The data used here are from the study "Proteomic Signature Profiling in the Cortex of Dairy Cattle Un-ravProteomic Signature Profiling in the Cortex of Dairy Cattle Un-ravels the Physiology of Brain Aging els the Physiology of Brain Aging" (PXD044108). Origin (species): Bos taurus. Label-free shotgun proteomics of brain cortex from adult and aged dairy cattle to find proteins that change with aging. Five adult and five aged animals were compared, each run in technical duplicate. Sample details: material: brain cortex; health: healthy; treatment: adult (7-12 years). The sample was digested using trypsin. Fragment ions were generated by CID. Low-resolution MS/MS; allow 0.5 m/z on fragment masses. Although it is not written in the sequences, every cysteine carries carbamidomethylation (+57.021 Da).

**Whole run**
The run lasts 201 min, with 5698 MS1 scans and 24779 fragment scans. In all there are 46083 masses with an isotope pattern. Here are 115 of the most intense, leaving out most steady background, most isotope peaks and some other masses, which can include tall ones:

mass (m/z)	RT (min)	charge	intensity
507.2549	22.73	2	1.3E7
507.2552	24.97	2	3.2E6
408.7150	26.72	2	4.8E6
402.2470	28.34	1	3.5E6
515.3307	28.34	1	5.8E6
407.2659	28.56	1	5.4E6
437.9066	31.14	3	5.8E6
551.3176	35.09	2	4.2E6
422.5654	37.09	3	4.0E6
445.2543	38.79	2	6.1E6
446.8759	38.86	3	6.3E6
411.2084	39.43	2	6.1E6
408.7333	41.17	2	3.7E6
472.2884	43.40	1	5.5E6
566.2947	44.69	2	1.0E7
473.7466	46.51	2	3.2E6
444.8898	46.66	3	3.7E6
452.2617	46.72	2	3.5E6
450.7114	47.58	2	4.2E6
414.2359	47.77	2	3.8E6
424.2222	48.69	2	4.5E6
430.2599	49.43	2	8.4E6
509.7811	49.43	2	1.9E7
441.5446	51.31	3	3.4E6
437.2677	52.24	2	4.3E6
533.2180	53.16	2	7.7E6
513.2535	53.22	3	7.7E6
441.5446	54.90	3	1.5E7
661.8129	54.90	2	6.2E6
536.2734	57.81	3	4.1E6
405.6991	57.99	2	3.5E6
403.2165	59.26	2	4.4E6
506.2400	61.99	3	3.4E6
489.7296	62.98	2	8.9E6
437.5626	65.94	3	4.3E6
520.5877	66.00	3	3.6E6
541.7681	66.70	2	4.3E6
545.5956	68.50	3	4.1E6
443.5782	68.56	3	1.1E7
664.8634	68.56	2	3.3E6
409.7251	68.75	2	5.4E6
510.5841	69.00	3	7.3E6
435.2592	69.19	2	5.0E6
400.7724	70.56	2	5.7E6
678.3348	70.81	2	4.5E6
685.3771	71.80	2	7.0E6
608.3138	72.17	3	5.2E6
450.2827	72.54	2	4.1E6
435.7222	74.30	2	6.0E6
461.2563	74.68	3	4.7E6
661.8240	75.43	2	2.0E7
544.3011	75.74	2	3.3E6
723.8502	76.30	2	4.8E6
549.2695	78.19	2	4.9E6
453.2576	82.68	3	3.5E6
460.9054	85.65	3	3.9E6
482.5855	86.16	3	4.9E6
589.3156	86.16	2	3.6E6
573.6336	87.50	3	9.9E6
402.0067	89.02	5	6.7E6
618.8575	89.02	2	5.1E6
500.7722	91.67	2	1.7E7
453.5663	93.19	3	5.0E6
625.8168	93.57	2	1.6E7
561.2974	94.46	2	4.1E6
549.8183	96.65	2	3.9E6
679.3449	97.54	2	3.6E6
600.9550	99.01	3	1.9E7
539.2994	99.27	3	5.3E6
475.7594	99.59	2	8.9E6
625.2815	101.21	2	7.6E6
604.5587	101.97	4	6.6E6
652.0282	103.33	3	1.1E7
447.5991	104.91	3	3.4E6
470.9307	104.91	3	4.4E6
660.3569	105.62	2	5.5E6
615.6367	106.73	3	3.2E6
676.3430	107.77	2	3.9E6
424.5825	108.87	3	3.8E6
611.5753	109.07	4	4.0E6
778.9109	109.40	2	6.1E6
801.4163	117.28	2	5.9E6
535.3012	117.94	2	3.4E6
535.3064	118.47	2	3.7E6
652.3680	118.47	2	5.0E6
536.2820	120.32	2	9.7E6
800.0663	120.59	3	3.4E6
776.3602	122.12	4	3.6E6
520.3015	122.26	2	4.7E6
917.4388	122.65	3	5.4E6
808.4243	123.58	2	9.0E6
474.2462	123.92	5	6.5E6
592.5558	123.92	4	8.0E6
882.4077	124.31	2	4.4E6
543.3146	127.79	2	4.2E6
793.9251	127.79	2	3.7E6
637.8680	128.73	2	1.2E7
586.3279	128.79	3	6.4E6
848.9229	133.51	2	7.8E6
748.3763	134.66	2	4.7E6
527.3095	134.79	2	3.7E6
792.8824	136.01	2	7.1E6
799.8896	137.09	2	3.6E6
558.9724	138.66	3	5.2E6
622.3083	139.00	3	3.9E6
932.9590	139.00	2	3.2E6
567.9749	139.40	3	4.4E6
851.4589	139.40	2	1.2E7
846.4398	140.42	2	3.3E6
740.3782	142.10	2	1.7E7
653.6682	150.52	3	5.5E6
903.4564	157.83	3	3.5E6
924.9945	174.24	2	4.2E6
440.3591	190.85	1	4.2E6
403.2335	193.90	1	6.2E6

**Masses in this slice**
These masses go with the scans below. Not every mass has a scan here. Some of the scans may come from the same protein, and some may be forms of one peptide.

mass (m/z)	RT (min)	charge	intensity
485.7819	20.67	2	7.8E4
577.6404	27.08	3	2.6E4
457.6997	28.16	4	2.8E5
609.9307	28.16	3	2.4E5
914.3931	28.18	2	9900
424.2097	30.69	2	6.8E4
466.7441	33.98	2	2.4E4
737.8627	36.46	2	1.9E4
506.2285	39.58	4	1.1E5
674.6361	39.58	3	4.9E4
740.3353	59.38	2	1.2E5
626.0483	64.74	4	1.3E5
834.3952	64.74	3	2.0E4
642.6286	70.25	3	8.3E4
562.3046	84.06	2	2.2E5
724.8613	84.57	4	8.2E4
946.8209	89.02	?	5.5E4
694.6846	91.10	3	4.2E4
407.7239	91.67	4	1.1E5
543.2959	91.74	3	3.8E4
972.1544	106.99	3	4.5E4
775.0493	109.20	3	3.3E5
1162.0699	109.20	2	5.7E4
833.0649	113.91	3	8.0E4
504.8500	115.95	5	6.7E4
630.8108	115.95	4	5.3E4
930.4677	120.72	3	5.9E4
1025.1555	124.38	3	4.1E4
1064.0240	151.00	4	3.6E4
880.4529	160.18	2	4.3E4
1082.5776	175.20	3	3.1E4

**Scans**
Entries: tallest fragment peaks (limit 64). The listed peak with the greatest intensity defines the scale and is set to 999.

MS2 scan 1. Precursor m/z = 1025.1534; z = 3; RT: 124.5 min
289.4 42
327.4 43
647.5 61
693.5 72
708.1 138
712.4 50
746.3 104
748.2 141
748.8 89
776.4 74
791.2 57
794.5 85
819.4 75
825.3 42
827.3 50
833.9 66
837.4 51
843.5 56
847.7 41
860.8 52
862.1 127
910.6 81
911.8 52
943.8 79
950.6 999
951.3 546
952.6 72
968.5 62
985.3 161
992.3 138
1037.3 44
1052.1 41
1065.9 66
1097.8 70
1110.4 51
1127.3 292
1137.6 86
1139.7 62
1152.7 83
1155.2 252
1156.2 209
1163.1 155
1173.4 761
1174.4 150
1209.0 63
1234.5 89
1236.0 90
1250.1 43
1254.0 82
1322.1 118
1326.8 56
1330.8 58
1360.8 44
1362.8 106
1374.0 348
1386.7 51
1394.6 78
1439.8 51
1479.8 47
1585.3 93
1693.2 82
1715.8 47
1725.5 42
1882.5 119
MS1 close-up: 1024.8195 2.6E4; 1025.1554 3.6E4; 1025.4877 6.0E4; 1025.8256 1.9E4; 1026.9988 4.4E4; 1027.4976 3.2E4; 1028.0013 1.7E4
Possible sequences: {"NLVSWESQTQPQAQLQDEEITEDDLR with an M+1 precursor": "leaning", "NLVSWESQTQ(deam)PQAQLQDEEITEDDLR": "doubtful"}
Either deamidation, or the instrument picked a heavier isotope.
Protein: Syntaxin-7 (STX7, Q3ZBT5), if the peptide is right
Peak identities (first sequence): 327.4 is b3, 712.4 is b6-NH3, 748.2 is y6, 950.6 is y16++, 968.5 is b17-H2O++, 1163.1 is b20++, 1173.4 is b10, 1174.4 is b10 isotope, 1234.5 is y10, 1362.8 is y11, 1374.0 is y23++, 1479.8 is y25++

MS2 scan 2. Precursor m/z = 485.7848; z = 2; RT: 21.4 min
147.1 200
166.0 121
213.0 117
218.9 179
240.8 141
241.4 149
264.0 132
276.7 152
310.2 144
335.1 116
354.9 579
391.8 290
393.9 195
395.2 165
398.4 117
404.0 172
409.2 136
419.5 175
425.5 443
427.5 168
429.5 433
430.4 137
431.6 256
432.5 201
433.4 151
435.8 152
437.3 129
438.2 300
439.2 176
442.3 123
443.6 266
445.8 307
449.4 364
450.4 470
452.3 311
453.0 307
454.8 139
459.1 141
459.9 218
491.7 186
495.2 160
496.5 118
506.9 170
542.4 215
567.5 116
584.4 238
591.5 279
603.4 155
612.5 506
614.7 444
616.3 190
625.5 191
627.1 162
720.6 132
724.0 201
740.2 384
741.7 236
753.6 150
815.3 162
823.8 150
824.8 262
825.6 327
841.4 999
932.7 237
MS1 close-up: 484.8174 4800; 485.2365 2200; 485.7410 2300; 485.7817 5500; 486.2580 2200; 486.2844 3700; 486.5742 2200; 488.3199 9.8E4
Possible sequences: unidentified

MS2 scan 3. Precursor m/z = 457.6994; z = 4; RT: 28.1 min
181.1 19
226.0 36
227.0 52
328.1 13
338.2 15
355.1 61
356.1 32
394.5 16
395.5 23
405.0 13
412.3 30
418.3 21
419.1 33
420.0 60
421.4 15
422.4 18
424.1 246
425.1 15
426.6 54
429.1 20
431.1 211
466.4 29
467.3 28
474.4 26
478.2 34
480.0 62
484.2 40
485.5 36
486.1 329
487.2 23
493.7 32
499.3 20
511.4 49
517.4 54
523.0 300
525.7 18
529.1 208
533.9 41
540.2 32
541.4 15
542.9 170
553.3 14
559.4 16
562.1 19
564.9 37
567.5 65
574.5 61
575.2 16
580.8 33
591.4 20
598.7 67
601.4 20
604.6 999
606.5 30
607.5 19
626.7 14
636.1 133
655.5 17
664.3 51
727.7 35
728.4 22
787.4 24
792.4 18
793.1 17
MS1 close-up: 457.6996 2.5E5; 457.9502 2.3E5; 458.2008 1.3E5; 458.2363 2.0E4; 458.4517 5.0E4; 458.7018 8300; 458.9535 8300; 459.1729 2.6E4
Possible sequences: {"QDEGKGEEREADQEHA": "confident"}
Protein: Neuromodulin (GAP43, P06836)
Peak identities: 226.0 is b2-H2O, 355.1 is b3-H2O, 424.1 is y11+++, 478.2 is y8++, 484.2 is y4, 486.1 is y13+++, 523.0 is y14-H2O+++, 529.1 is y14+++, 542.9 is y9++, 636.1 is y11++

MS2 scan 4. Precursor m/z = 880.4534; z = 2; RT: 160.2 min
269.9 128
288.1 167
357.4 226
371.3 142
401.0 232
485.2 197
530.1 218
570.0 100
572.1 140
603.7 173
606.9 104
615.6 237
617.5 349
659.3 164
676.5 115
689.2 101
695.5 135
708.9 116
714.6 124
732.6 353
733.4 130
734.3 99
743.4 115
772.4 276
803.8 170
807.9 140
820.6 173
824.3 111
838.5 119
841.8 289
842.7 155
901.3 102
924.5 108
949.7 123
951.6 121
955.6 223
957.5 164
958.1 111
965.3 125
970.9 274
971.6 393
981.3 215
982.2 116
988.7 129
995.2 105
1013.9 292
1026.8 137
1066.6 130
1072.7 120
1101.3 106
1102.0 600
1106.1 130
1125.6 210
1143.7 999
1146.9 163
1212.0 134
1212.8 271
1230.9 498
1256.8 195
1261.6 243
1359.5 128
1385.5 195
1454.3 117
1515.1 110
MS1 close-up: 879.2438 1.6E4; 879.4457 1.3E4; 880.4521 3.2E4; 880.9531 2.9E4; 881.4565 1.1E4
Possible sequences: {"(ac)-SSALEELQKDLEEVK": "confident"}
Protein: Calcyclin-binding protein (CACYBP, Q3T168)
Peak identities: 288.1 is b3, 357.4 is y3-H2O, 617.5 is y5, 659.3 is b6, 714.6 is y6-H2O, 732.6 is y6, 772.4 is b7, 971.6 is y8-NH3, 988.7 is y8, 1102.0 is y9, 1125.6 is b10-H2O, 1143.7 is b10, 1212.8 is y10-H2O, 1230.9 is y10, 1256.8 is b11

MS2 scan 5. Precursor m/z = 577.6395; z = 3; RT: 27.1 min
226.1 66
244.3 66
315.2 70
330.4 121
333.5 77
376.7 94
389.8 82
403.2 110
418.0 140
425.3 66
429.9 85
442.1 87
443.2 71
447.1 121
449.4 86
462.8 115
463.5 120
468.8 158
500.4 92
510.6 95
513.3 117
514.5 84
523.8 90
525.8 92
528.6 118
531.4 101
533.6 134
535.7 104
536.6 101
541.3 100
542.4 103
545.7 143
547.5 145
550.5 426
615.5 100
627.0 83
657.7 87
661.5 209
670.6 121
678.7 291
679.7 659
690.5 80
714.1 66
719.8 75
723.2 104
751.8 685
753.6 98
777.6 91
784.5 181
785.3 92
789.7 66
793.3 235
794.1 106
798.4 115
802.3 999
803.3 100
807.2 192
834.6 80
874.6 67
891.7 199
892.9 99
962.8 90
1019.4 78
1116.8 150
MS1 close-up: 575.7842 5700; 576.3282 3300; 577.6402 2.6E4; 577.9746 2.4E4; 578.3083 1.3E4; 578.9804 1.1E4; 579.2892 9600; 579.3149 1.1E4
Possible sequences: {"KTGSPGSPGAGGVQSTSKK": "confident"}
Protein: Dynein light intermediate chain (DYNC1LI2, F1MBQ0)
Peak identities: 418.0 is y8++, 449.4 is b11++, 463.5 is y4, 510.6 is y11++ or b6-H2O, 528.6 is b6, 550.5 is y5, 615.5 is b7, 678.7 is y6, 679.7 is y15++, 714.1 is y16-H2O++, 723.2 is y16++, 751.8 is y17++, 777.6 is y7, 793.3 is b18++ or y18-H2O++, 802.3 is y18++, 834.6 is y8, 874.6 is y9-NH3, 891.7 is y9, 892.9 is y9 isotope, 962.8 is y10, 1116.8 is y12

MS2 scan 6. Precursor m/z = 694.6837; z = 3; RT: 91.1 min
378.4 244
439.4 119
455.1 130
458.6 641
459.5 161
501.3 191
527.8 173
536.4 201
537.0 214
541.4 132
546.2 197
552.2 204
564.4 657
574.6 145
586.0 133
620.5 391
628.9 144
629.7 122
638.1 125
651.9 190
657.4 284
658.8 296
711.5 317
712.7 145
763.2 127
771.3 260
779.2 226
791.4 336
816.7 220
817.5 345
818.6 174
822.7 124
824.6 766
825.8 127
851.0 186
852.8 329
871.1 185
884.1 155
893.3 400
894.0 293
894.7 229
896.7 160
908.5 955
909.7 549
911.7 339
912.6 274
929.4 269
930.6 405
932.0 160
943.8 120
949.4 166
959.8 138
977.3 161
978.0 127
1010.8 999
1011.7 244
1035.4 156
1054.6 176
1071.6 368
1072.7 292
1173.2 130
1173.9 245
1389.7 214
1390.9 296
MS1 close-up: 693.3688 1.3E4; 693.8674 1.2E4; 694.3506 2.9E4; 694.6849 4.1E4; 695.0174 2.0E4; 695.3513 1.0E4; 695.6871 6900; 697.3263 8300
Possible sequences: unassigned

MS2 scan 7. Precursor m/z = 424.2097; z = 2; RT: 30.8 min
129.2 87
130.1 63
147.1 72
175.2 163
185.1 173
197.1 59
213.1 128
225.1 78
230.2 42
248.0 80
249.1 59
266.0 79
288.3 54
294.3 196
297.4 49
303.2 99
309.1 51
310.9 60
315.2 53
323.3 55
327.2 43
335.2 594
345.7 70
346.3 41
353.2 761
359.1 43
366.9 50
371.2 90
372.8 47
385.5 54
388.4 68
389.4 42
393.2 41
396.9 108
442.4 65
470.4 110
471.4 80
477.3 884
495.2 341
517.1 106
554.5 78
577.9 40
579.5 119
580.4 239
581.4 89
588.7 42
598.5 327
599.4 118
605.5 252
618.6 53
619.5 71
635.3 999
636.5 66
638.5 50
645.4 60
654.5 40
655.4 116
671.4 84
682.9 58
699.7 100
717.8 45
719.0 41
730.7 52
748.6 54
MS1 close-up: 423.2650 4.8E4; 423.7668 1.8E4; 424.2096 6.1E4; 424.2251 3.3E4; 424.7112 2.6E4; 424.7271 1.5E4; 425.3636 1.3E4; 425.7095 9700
Possible sequences: {"KHSCSTK": "fairly confident", "ELQAACR": "doubtful"}
The fragments do not clearly separate these candidates.
Protein: Suppressor of cytokine signaling 5 (SOCS5, Q29RN6)
Peak identities (first sequence): 129.2 is y1-H2O, 147.1 is y1, 230.2 is y2-H2O, 266.0 is b2, 335.2 is y3, 353.2 is b3, 495.2 is y4

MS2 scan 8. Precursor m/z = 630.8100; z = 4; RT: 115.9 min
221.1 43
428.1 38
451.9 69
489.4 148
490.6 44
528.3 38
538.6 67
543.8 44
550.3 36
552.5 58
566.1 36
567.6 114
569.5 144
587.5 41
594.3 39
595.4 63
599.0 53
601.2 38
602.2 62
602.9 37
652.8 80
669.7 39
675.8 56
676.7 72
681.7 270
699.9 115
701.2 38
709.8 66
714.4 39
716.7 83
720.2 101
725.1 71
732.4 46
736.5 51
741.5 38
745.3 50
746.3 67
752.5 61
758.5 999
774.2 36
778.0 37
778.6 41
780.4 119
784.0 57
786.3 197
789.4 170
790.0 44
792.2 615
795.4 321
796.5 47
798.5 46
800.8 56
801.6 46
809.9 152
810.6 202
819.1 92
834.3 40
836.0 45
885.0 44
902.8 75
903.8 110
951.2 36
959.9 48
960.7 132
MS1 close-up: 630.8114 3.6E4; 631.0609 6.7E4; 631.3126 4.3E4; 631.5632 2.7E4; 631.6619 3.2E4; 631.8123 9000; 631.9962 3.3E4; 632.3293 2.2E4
Possible sequences: {"FTDDDRTDHLSWEWNLTIKK": "confident"}
Protein: Rho GDP-dissociation inhibitor 1 (ARHGDIA, P19803)
Peak identities: 489.4 is y4, 490.6 is y4 isotope, 594.3 is b5, 681.7 is y16+++, 709.8 is y11++, 716.7 is y6, 758.5 is y18+++, 792.2 is y19+++ or b19+++, 809.9 is b13++, 902.8 is y7

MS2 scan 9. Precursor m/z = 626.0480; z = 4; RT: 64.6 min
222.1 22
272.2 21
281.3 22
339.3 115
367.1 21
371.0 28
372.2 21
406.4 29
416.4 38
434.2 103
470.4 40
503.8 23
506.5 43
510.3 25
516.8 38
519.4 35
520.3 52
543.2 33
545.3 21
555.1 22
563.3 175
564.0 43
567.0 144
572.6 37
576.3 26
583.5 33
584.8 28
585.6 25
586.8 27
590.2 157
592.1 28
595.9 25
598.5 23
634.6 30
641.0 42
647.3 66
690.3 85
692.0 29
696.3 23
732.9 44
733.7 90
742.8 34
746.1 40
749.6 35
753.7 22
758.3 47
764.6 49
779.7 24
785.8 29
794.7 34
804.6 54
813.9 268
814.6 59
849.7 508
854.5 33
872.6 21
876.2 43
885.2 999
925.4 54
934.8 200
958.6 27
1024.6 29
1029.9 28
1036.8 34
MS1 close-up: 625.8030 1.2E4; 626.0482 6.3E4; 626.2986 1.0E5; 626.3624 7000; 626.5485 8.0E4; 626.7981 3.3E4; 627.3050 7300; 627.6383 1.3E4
Possible sequences: {"KGDAPAAEAEANEKDEAAVAEGTEK": "confident"}
Protein: Neuromodulin (GAP43, P06836)
Peak identities: 434.2 is y4, 545.3 is y5-H2O, 563.3 is y5, 567.0 is b17+++, 590.2 is b18+++, 690.3 is b21+++, 804.6 is y8, 813.9 is b16++, 849.7 is b17++, 885.2 is b18++, 934.8 is b19++

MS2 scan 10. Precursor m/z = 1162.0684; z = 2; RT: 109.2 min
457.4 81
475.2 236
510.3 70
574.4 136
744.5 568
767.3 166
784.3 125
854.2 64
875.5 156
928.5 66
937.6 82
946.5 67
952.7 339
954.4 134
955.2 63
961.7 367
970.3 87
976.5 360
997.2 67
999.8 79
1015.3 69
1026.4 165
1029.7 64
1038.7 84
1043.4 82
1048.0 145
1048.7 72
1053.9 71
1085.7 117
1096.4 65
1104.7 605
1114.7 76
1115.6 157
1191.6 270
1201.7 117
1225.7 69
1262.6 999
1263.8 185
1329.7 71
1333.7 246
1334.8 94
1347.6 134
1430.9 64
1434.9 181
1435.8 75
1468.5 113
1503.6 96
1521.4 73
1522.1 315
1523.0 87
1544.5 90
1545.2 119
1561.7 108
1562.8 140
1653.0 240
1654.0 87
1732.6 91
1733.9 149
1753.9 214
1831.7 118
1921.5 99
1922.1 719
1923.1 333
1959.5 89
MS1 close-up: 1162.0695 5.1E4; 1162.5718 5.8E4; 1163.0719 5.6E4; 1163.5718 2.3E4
Possible sequences: {"QTTAPATMSTAASGATMGLVEQAK": "confident"}
Protein: Calcium/calmodulin-dependent protein kinase type II subunit beta (CAMK2B, Q3MHJ9)
Peak identities: 475.2 is y4, 574.4 is y5, 744.5 is y7, 784.3 is b8-H2O, 875.5 is y8, 952.7 is y20-H2O++, 961.7 is y20++, 976.5 is y9, 997.2 is y21++, 1029.7 is y10-H2O, 1038.7 is y22-H2O++, 1043.4 is b11-H2O, 1104.7 is y11, 1114.7 is b12-H2O, 1115.6 is b12-NH3, 1191.6 is y12, 1201.7 is b13-H2O, 1262.6 is y13, 1263.8 is y13 isotope, 1329.7 is b15-H2O, 1333.7 is y14, 1334.8 is y14 isotope, 1347.6 is b15, 1430.9 is b16-H2O, 1434.9 is y15, 1435.8 is y15 isotope, 1522.1 is y16, 1523.0 is y16 isotope, 1561.7 is b17-H2O, 1562.8 is b17-NH3, 1653.0 is y17, 1654.0 is y17 isotope, 1753.9 is y18, 1922.1 is y20, 1923.1 is y20 isotope

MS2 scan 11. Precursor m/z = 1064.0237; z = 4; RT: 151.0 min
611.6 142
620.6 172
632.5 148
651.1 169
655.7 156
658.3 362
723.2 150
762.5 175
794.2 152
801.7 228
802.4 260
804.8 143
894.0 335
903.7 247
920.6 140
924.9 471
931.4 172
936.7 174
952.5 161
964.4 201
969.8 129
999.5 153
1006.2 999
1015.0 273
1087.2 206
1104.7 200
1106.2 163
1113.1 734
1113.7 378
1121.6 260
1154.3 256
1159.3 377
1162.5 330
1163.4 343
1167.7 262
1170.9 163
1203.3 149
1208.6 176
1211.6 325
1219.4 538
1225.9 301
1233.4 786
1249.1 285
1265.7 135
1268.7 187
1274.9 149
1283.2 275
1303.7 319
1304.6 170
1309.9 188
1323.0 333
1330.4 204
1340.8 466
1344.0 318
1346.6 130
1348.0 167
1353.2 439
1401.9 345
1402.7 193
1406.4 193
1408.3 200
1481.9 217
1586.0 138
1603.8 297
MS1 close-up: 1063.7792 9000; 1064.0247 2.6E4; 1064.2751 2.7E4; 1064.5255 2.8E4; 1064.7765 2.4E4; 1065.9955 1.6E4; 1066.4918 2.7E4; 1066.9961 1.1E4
Possible sequences: {"VIILVNTPTQYSIMIQNVDVYDEGPYTCSVQTDNHPK with an M+1 precursor": "doubtful", "VIILVNTPTQYSIMIQ(deam)NVDVYDEGPYTCSVQTDNHPK": "doubtful", "VIILVN(deam)TPTQYSIMIQNVDVYDEGPYTCSVQTDNHPK": "doubtful"}
Protein: Opioid-binding protein/cell adhesion molecule (OPCML, P11834), if the peptide is right
Peak identities (first sequence): 802.4 is y14++, 894.0 is y23+++, 1015.0 is b18++, 1113.1 is y19++, 1121.6 is b20++, 1162.5 is y20++, 1203.3 is b21++, 1219.4 is y21++, 1309.9 is y34+++, 1603.8 is y14

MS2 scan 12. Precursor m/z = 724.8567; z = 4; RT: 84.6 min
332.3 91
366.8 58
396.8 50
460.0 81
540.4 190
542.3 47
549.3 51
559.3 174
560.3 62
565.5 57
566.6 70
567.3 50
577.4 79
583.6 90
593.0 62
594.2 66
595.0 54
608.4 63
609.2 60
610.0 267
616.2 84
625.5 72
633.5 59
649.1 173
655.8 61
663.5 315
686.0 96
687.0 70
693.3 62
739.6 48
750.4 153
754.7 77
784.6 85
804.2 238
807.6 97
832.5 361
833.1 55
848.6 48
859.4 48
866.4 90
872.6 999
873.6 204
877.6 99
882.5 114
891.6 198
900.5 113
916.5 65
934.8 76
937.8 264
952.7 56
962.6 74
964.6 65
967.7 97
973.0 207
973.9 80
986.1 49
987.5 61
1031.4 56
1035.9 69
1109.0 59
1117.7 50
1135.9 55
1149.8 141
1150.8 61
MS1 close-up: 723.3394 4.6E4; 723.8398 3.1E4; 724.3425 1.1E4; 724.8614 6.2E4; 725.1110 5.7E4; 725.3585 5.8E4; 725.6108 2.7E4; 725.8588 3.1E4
Possible sequences: {"RPIEAPSCSVSVSHVGPIADSSPASSSSK": "confident"}
Protein: PHD finger protein 24 (PHF24, E1BJ48)
Peak identities: 332.3 is y7++, 567.3 is b5, 649.1 is b19+++, 663.5 is y7, 686.0 is b13++, 750.4 is y8, 804.2 is b15++, 807.6 is y17++, 832.5 is b16++, 891.6 is y19-H2O++, 900.5 is y19++, 937.8 is b18++, 973.0 is b19++

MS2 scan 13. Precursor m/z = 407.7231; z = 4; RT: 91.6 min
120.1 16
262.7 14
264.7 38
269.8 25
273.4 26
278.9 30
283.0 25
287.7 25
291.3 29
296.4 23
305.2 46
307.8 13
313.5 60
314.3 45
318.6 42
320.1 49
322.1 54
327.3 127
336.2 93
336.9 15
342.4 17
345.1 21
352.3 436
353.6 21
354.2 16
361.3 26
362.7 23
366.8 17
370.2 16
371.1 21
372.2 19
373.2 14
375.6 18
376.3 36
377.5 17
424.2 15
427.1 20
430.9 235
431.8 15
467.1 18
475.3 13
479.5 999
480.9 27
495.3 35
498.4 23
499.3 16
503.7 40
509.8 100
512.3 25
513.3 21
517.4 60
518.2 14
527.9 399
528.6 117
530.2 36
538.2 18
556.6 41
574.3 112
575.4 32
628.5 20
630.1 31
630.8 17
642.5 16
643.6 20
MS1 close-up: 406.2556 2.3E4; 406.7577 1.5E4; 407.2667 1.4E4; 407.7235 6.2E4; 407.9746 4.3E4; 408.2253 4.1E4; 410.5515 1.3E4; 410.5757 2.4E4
Possible sequences: {"TSHFTPPAFIRPTR": "confident"}
Protein: PHD finger protein 24 (PHF24, E1BJ48)
Peak identities: 327.3 is b6-H2O++, 336.2 is b6++, 352.3 is y9+++, 430.9 is y7++, 479.5 is y8++, 509.8 is y13+++, 527.9 is y9++, 574.3 is b5, 575.4 is b5 isotope

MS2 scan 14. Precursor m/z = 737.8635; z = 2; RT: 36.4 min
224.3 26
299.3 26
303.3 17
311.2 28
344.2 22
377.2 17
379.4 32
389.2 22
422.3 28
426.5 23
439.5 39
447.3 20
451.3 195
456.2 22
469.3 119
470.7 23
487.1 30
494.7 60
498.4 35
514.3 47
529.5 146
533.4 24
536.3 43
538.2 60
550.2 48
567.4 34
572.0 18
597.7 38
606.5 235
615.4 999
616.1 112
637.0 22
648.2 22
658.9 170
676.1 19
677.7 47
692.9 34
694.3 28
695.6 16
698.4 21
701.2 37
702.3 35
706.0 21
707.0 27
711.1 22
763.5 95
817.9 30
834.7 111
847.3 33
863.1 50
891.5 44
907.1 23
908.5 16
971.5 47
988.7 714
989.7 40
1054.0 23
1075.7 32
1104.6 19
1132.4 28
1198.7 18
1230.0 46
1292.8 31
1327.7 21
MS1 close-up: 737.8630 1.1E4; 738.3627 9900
Possible sequences: {"TGSPGSPGAGGVQSTSK": "confident"}
Protein: Dynein light intermediate chain (DYNC1LI2, F1MBQ0)
Peak identities: 422.3 is y4, 469.3 is b6-H2O, 487.1 is b6, 529.5 is y12-H2O++, 533.4 is y5-NH3, 550.2 is y5, 606.5 is y14-H2O++, 615.4 is y14++, 658.9 is y15++, 694.3 is b9-H2O, 763.5 is y8, 834.7 is y9, 891.5 is y10, 971.5 is y11-NH3, 988.7 is y11, 989.7 is y11 isotope, 1075.7 is y12

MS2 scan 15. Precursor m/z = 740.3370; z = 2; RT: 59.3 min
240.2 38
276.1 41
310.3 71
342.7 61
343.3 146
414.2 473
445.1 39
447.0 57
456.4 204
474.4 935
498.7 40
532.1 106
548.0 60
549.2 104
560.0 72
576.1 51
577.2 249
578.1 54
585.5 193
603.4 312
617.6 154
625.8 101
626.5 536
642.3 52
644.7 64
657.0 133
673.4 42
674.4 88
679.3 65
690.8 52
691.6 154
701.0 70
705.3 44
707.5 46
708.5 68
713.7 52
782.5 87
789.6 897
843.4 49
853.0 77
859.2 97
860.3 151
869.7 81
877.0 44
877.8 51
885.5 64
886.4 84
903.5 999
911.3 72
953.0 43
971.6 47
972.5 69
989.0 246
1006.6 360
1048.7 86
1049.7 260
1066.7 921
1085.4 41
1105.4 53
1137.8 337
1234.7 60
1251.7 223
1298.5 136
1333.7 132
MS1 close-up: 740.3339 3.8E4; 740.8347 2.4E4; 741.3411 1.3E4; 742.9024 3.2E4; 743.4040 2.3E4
Possible sequences: {"DINAYNGEEPTEK": "confident"}
Protein: Peroxiredoxin-6 (PRDX6, O77834)
Peak identities: 343.3 is b3, 414.2 is b4, 456.4 is y4-H2O, 474.4 is y4, 585.5 is y5-H2O, 603.4 is y5, 617.6 is y11-H2O++, 626.5 is y11++, 673.4 is b6-H2O, 674.4 is b6-NH3, 691.6 is b6, 789.6 is y7, 885.5 is y8-H2O, 886.4 is y8-NH3, 903.5 is y8, 1006.6 is b9, 1048.7 is y9-H2O, 1049.7 is y9-NH3, 1066.7 is y9, 1137.8 is y10, 1234.7 is y11-NH3, 1251.7 is y11, 1333.7 is b12

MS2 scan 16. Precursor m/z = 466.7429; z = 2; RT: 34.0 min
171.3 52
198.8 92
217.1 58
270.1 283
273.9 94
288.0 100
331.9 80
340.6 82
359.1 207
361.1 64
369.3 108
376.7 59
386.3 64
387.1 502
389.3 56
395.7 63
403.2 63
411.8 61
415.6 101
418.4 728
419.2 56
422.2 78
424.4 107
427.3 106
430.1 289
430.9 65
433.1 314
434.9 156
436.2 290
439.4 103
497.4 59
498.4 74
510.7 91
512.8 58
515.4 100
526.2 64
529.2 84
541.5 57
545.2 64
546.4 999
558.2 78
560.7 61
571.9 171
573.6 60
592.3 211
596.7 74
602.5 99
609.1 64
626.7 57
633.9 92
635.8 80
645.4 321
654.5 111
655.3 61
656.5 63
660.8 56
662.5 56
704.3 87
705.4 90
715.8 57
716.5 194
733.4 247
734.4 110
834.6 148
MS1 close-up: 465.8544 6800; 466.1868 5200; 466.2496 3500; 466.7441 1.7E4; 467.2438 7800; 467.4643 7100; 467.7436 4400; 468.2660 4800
Possible sequences: {"DTAVQGSVR": "confident"}
Protein: Peflin (PEF1, A5D7S6)
Peak identities: 217.1 is b2, 270.1 is b3-H2O, 273.9 is y5++, 288.0 is b3, 369.3 is b4-H2O, 387.1 is b4, 418.4 is y4, 419.2 is y4 isotope, 497.4 is b5-H2O, 498.4 is b5-NH3, 515.4 is b5, 546.4 is y5, 645.4 is y6, 716.5 is y7

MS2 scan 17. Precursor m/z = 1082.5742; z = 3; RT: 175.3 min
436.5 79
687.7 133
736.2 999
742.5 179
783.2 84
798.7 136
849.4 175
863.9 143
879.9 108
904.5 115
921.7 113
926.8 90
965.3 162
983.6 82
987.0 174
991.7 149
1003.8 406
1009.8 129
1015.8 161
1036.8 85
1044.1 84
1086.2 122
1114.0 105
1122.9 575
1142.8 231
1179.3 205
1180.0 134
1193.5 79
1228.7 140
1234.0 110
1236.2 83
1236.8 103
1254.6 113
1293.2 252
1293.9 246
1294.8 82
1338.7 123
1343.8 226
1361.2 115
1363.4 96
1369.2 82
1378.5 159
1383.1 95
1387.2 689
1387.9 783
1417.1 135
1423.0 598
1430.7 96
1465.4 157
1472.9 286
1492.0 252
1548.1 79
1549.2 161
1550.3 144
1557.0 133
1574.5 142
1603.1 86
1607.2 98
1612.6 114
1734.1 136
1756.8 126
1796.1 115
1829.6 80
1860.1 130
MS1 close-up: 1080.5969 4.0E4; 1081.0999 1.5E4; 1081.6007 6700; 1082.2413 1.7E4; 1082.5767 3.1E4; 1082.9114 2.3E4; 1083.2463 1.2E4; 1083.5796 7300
Possible sequences: {"LSTVASTDILATVLEEMPPFPERESSILAK with an M+1 precursor": "doubtful"}
Protein: AP-2 complex subunit alpha-2 (AP2A2, Q0VCK5), if the peptide is right
Peak identities: 687.7 is y12++, 736.2 is y13++, 921.7 is y16-H2O++, 983.6 is b10-H2O, 987.0 is y17++, 1015.8 is y28+++, 1036.8 is y18++, 1122.9 is y20++, 1179.3 is y21++, 1254.6 is b13-H2O, 1293.2 is y23++, 1343.8 is y24++, 1387.2 is y25++, 1423.0 is y26++, 1860.1 is y16

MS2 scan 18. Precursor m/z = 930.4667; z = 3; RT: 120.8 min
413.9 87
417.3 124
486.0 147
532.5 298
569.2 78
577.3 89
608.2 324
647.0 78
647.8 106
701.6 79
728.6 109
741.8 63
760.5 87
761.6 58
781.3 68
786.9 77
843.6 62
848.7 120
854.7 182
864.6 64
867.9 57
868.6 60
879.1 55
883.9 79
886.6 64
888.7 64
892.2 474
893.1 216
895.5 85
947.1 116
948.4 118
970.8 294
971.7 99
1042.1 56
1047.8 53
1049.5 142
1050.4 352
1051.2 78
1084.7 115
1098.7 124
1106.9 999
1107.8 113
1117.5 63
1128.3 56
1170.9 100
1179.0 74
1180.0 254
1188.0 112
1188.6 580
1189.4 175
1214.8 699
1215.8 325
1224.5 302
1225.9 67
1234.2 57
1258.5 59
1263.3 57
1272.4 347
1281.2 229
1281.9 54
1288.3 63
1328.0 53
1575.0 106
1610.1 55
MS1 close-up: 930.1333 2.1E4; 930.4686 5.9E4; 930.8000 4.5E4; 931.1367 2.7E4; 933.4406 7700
Possible sequences: {"DINAYN(deam)GEEPTEKLPFPIIDDKNR": "fairly confident"}
Protein: Peroxiredoxin-6 (PRDX6, O77834)
Peak identities: 417.3 is y3, 486.0 is y8++, 532.5 is y4, 577.3 is b5, 608.2 is y10++, 728.6 is y12++, 760.5 is y6, 843.6 is y14++, 854.7 is y22+++, 892.2 is y15++, 970.8 is y8, 971.7 is y8 isotope, 1049.5 is y18++, 1106.9 is y19++, 1188.6 is y20++, 1214.8 is y10, 1215.8 is y10 isotope, 1224.5 is y21++, 1272.4 is y22-H2O++, 1281.2 is y22++, 1328.0 is y11

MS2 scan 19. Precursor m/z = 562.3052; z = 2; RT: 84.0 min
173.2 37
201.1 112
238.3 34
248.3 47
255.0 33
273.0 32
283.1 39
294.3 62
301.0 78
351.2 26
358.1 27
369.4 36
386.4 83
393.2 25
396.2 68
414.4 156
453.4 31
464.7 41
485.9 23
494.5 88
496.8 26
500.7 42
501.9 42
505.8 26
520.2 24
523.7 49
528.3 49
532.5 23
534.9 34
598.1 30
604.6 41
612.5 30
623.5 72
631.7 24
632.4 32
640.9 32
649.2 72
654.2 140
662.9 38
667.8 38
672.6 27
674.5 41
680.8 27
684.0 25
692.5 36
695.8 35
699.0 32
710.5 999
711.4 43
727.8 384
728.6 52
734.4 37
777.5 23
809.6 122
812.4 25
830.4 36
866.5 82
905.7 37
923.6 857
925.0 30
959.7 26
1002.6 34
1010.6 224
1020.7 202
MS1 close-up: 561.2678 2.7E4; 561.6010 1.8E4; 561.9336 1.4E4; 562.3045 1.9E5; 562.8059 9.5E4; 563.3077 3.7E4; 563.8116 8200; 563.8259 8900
Possible sequences: {"LSGGVSETVFK": "confident"}
Protein: Receptor-type tyrosine-protein phosphatase zeta (PTPRZ1, F1MGK5)
Peak identities: 173.2 is a2, 201.1 is b2, 294.3 is y2, 386.4 is a5, 393.2 is y3, 414.4 is b5, 494.5 is y4, 612.5 is b7-H2O, 623.5 is y5, 692.5 is y6-H2O, 710.5 is y6, 711.4 is y6 isotope, 809.6 is y7, 812.4 is b9-H2O, 830.4 is b9, 866.5 is y8, 923.6 is y9, 959.7 is b10-H2O, 1010.6 is y10

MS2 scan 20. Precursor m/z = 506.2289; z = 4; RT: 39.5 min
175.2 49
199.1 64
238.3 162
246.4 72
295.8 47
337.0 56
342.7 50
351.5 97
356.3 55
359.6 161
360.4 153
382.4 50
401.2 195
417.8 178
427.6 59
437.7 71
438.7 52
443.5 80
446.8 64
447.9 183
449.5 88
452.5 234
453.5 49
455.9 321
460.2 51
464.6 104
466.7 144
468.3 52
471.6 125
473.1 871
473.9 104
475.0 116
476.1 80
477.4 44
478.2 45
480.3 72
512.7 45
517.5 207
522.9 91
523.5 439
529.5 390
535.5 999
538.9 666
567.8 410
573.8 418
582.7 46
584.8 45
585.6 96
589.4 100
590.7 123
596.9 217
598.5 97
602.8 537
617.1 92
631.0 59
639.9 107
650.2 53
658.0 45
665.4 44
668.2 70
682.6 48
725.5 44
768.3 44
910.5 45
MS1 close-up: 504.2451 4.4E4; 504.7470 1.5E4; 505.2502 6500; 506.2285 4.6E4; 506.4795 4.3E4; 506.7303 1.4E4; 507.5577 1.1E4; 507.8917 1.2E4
Possible sequences: {"ESSDSTHTTIEDEDTKAR": "confident"}
Protein: Calcium/calmodulin-dependent protein kinase type II subunit beta (CAMK2B, Q3MHJ9)
Peak identities: 175.2 is y1, 199.1 is b2-H2O, 238.3 is y4++, 356.3 is y3-H2O, 359.6 is y9+++, 401.2 is b4-H2O, 417.8 is y7++, 464.6 is b9-H2O++, 475.0 is y4, 535.5 is y14+++, 538.9 is y9++, 573.8 is y15+++, 589.4 is y10++, 602.8 is y16+++, 639.9 is y11++

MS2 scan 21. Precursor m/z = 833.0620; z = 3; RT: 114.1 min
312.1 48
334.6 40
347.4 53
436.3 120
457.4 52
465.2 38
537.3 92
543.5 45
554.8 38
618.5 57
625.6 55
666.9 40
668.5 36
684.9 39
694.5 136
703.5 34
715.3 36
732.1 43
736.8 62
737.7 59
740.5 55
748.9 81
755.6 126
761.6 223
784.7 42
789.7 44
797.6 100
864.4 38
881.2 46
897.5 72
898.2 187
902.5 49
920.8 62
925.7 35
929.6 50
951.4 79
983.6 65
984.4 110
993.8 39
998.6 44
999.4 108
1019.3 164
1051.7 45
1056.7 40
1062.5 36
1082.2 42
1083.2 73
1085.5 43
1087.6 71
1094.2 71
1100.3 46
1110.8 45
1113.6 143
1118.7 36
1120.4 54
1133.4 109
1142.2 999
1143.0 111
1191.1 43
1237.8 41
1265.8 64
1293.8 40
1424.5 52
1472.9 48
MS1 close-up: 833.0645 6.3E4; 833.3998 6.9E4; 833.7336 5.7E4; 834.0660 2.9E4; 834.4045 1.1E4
Possible sequences: {"MAEGPGGGGPRGDGAGGGRAAEEEVVR with an M+1 precursor": "doubtful"}
Protein: Diacylglycerol kinase (DGKZ, A0AAA9T617), if the peptide is right
Peak identities: 736.8 is y15++, 797.6 is b19++, 902.5 is y8, 1062.5 is b24++, 1083.2 is y24++

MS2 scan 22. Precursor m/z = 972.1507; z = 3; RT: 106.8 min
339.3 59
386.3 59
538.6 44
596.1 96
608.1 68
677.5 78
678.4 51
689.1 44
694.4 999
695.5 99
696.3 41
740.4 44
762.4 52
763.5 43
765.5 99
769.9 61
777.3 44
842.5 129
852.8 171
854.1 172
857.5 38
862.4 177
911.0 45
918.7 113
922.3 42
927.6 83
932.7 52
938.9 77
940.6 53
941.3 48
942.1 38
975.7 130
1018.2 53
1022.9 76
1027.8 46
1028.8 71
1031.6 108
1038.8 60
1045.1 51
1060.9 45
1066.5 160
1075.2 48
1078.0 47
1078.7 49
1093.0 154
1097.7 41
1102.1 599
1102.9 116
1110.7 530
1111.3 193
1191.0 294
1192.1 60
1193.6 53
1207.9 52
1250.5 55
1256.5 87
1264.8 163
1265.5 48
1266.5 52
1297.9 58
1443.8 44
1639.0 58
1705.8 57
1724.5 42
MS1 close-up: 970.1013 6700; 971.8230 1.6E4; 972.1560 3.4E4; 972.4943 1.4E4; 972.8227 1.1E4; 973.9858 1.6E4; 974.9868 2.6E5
Possible sequences: {"ANGNPKPTVQWMVNGEPLQSAPPNPNR with an M+1 precursor": "leaning", "ANGNPKPTVQWMVN(deam)GEPLQSAPPNPNR": "doubtful"}
Either deamidation, or the instrument picked a heavier isotope.
Protein: Neurofascin (NFASC, A0A3Q1MAZ6)
Peak identities (first sequence): 339.3 is b4-H2O, 386.3 is y3, 596.1 is y11++, 677.5 is y6-NH3, 689.1 is y13++, 694.4 is y6, 695.5 is y6 isotope, 765.5 is y7, 769.9 is b14++, 852.8 is y8, 862.4 is b16++ or b9-NH3, 1018.2 is y18++, 1031.6 is b19++, 1066.5 is b20-H2O++, 1075.2 is b20++, 1110.7 is b21++, 1191.0 is y11, 1192.1 is y11 isotope, 1207.9 is b23++, 1264.8 is b24++

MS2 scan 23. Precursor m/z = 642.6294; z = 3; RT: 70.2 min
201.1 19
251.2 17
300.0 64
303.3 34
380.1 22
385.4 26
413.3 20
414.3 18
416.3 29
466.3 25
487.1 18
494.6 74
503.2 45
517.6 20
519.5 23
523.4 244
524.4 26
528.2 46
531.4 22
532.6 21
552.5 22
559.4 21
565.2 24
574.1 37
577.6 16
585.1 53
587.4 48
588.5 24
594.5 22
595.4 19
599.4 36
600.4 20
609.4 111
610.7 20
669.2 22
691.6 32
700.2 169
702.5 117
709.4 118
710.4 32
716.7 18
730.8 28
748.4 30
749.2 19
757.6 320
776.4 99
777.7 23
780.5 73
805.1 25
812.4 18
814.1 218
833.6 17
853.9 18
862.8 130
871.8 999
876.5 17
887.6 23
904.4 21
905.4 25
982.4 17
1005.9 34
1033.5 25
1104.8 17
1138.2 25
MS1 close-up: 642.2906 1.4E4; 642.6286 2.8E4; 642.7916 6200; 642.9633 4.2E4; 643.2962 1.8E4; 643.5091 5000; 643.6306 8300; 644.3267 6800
Possible sequences: {"ALDLDSNCKEAADGYQR": "confident"}
Protein: Stress-induced-phosphoprotein 1 (STIP1, Q3ZBZ8)
Peak identities: 303.3 is y2, 413.3 is b4, 466.3 is y3, 519.5 is y9++, 523.4 is y4, 524.4 is y4 isotope, 528.2 is b5, 574.1 is b10++, 599.4 is y10++, 609.4 is b11++, 700.2 is y12++, 702.5 is b13++, 709.4 is y6, 710.4 is y6 isotope, 730.8 is b14++, 757.6 is y13++, 780.5 is y7, 814.1 is y14++, 862.8 is y15-H2O++ or y15-NH3++, 871.8 is y15++

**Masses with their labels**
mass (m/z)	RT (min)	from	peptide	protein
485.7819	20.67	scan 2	no label	-
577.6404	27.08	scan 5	KTGSPGSPGAGGVQSTSKK	DYNC1LI2
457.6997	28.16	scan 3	QDEGKGEEREADQEHA	GAP43
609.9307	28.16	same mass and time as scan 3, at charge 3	QDEGKGEEREADQEHA	GAP43
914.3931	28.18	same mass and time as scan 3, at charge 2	QDEGKGEEREADQEHA	GAP43
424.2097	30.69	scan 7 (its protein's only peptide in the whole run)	KHSCSTK	SOCS5 (rests on one peptide)
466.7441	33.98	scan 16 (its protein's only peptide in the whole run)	DTAVQGSVR	PEF1 (rests on one peptide)
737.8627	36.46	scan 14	TGSPGSPGAGGVQSTSK	DYNC1LI2
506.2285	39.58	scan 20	ESSDSTHTTIEDEDTKAR	CAMK2B
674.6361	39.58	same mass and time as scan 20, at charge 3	ESSDSTHTTIEDEDTKAR	CAMK2B
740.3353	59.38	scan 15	DINAYNGEEPTEK	PRDX6
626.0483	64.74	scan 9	KGDAPAAEAEANEKDEAAVAEGTEK	GAP43
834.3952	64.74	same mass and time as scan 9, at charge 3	KGDAPAAEAEANEKDEAAVAEGTEK	GAP43
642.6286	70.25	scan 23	ALDLDSNCKEAADGYQR	STIP1
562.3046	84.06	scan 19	LSGGVSETVFK	PTPRZ1
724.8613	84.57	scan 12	RPIEAPSCSVSVSHVGPIADSSPASSSSK	PHF24
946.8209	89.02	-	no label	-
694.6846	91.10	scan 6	no label	-
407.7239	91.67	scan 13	TSHFTPPAFIRPTR	PHF24
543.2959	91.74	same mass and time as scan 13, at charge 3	TSHFTPPAFIRPTR	PHF24
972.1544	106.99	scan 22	ANGNPKPTVQWMVNGEPLQSAPPNPNR with an M+1 precursor (uncertain)	NFASC
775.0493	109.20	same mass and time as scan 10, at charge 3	QTTAPATMSTAASGATMGLVEQAK	CAMK2B
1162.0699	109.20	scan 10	QTTAPATMSTAASGATMGLVEQAK	CAMK2B
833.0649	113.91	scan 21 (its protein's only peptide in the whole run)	MAEGPGGGGPRGDGAGGGRAAEEEVVR with an M+1 precursor (only a guess)	DGKZ, if the peptide is right (rests on one peptide)
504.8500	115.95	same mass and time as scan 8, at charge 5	FTDDDRTDHLSWEWNLTIKK	ARHGDIA
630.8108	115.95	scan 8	FTDDDRTDHLSWEWNLTIKK	ARHGDIA
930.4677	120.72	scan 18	DINAYN(deam)GEEPTEKLPFPIIDDKNR	PRDX6
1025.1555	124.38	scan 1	NLVSWESQTQPQAQLQDEEITEDDLR with an M+1 precursor (uncertain)	STX7, if the peptide is right
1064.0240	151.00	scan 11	VIILVNTPTQYSIMIQNVDVYDEGPYTCSVQTDNHPK with an M+1 precursor (only a guess)	OPCML, if the peptide is right
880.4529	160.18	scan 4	(ac)-SSALEELQKDLEEVK	CACYBP
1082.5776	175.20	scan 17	LSTVASTDILATVLEEMPPFPERESSILAK with an M+1 precursor (only a guess)	AP2A2, if the peptide is right

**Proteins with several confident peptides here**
- Scans 3 and 9: 2 peptides of Neuromodulin (GAP43, P06836). These scans cover residues 56-80 and 227-242 of its 242 residues.
- Scans 5 and 14: 2 peptides of Dynein light intermediate chain (DYNC1LI2, F1MBQ0). These scans cover residues 363-381 of its 415 residues.
- Scans 10 and 20: 2 peptides of Calcium/calmodulin-dependent protein kinase type II subunit beta (CAMK2B, Q3MHJ9). These scans cover residues 319-342 and 393-410 of its 542 residues.
- Scans 12 and 13: 2 peptides of PHD finger protein 24 (PHF24, E1BJ48). These scans cover residues 126-139 and 357-385 of its 430 residues.
- Scans 15 and 18: 2 peptides of Peroxiredoxin-6 (PRDX6, O77834). These scans cover residues 85-108 of its 224 residues.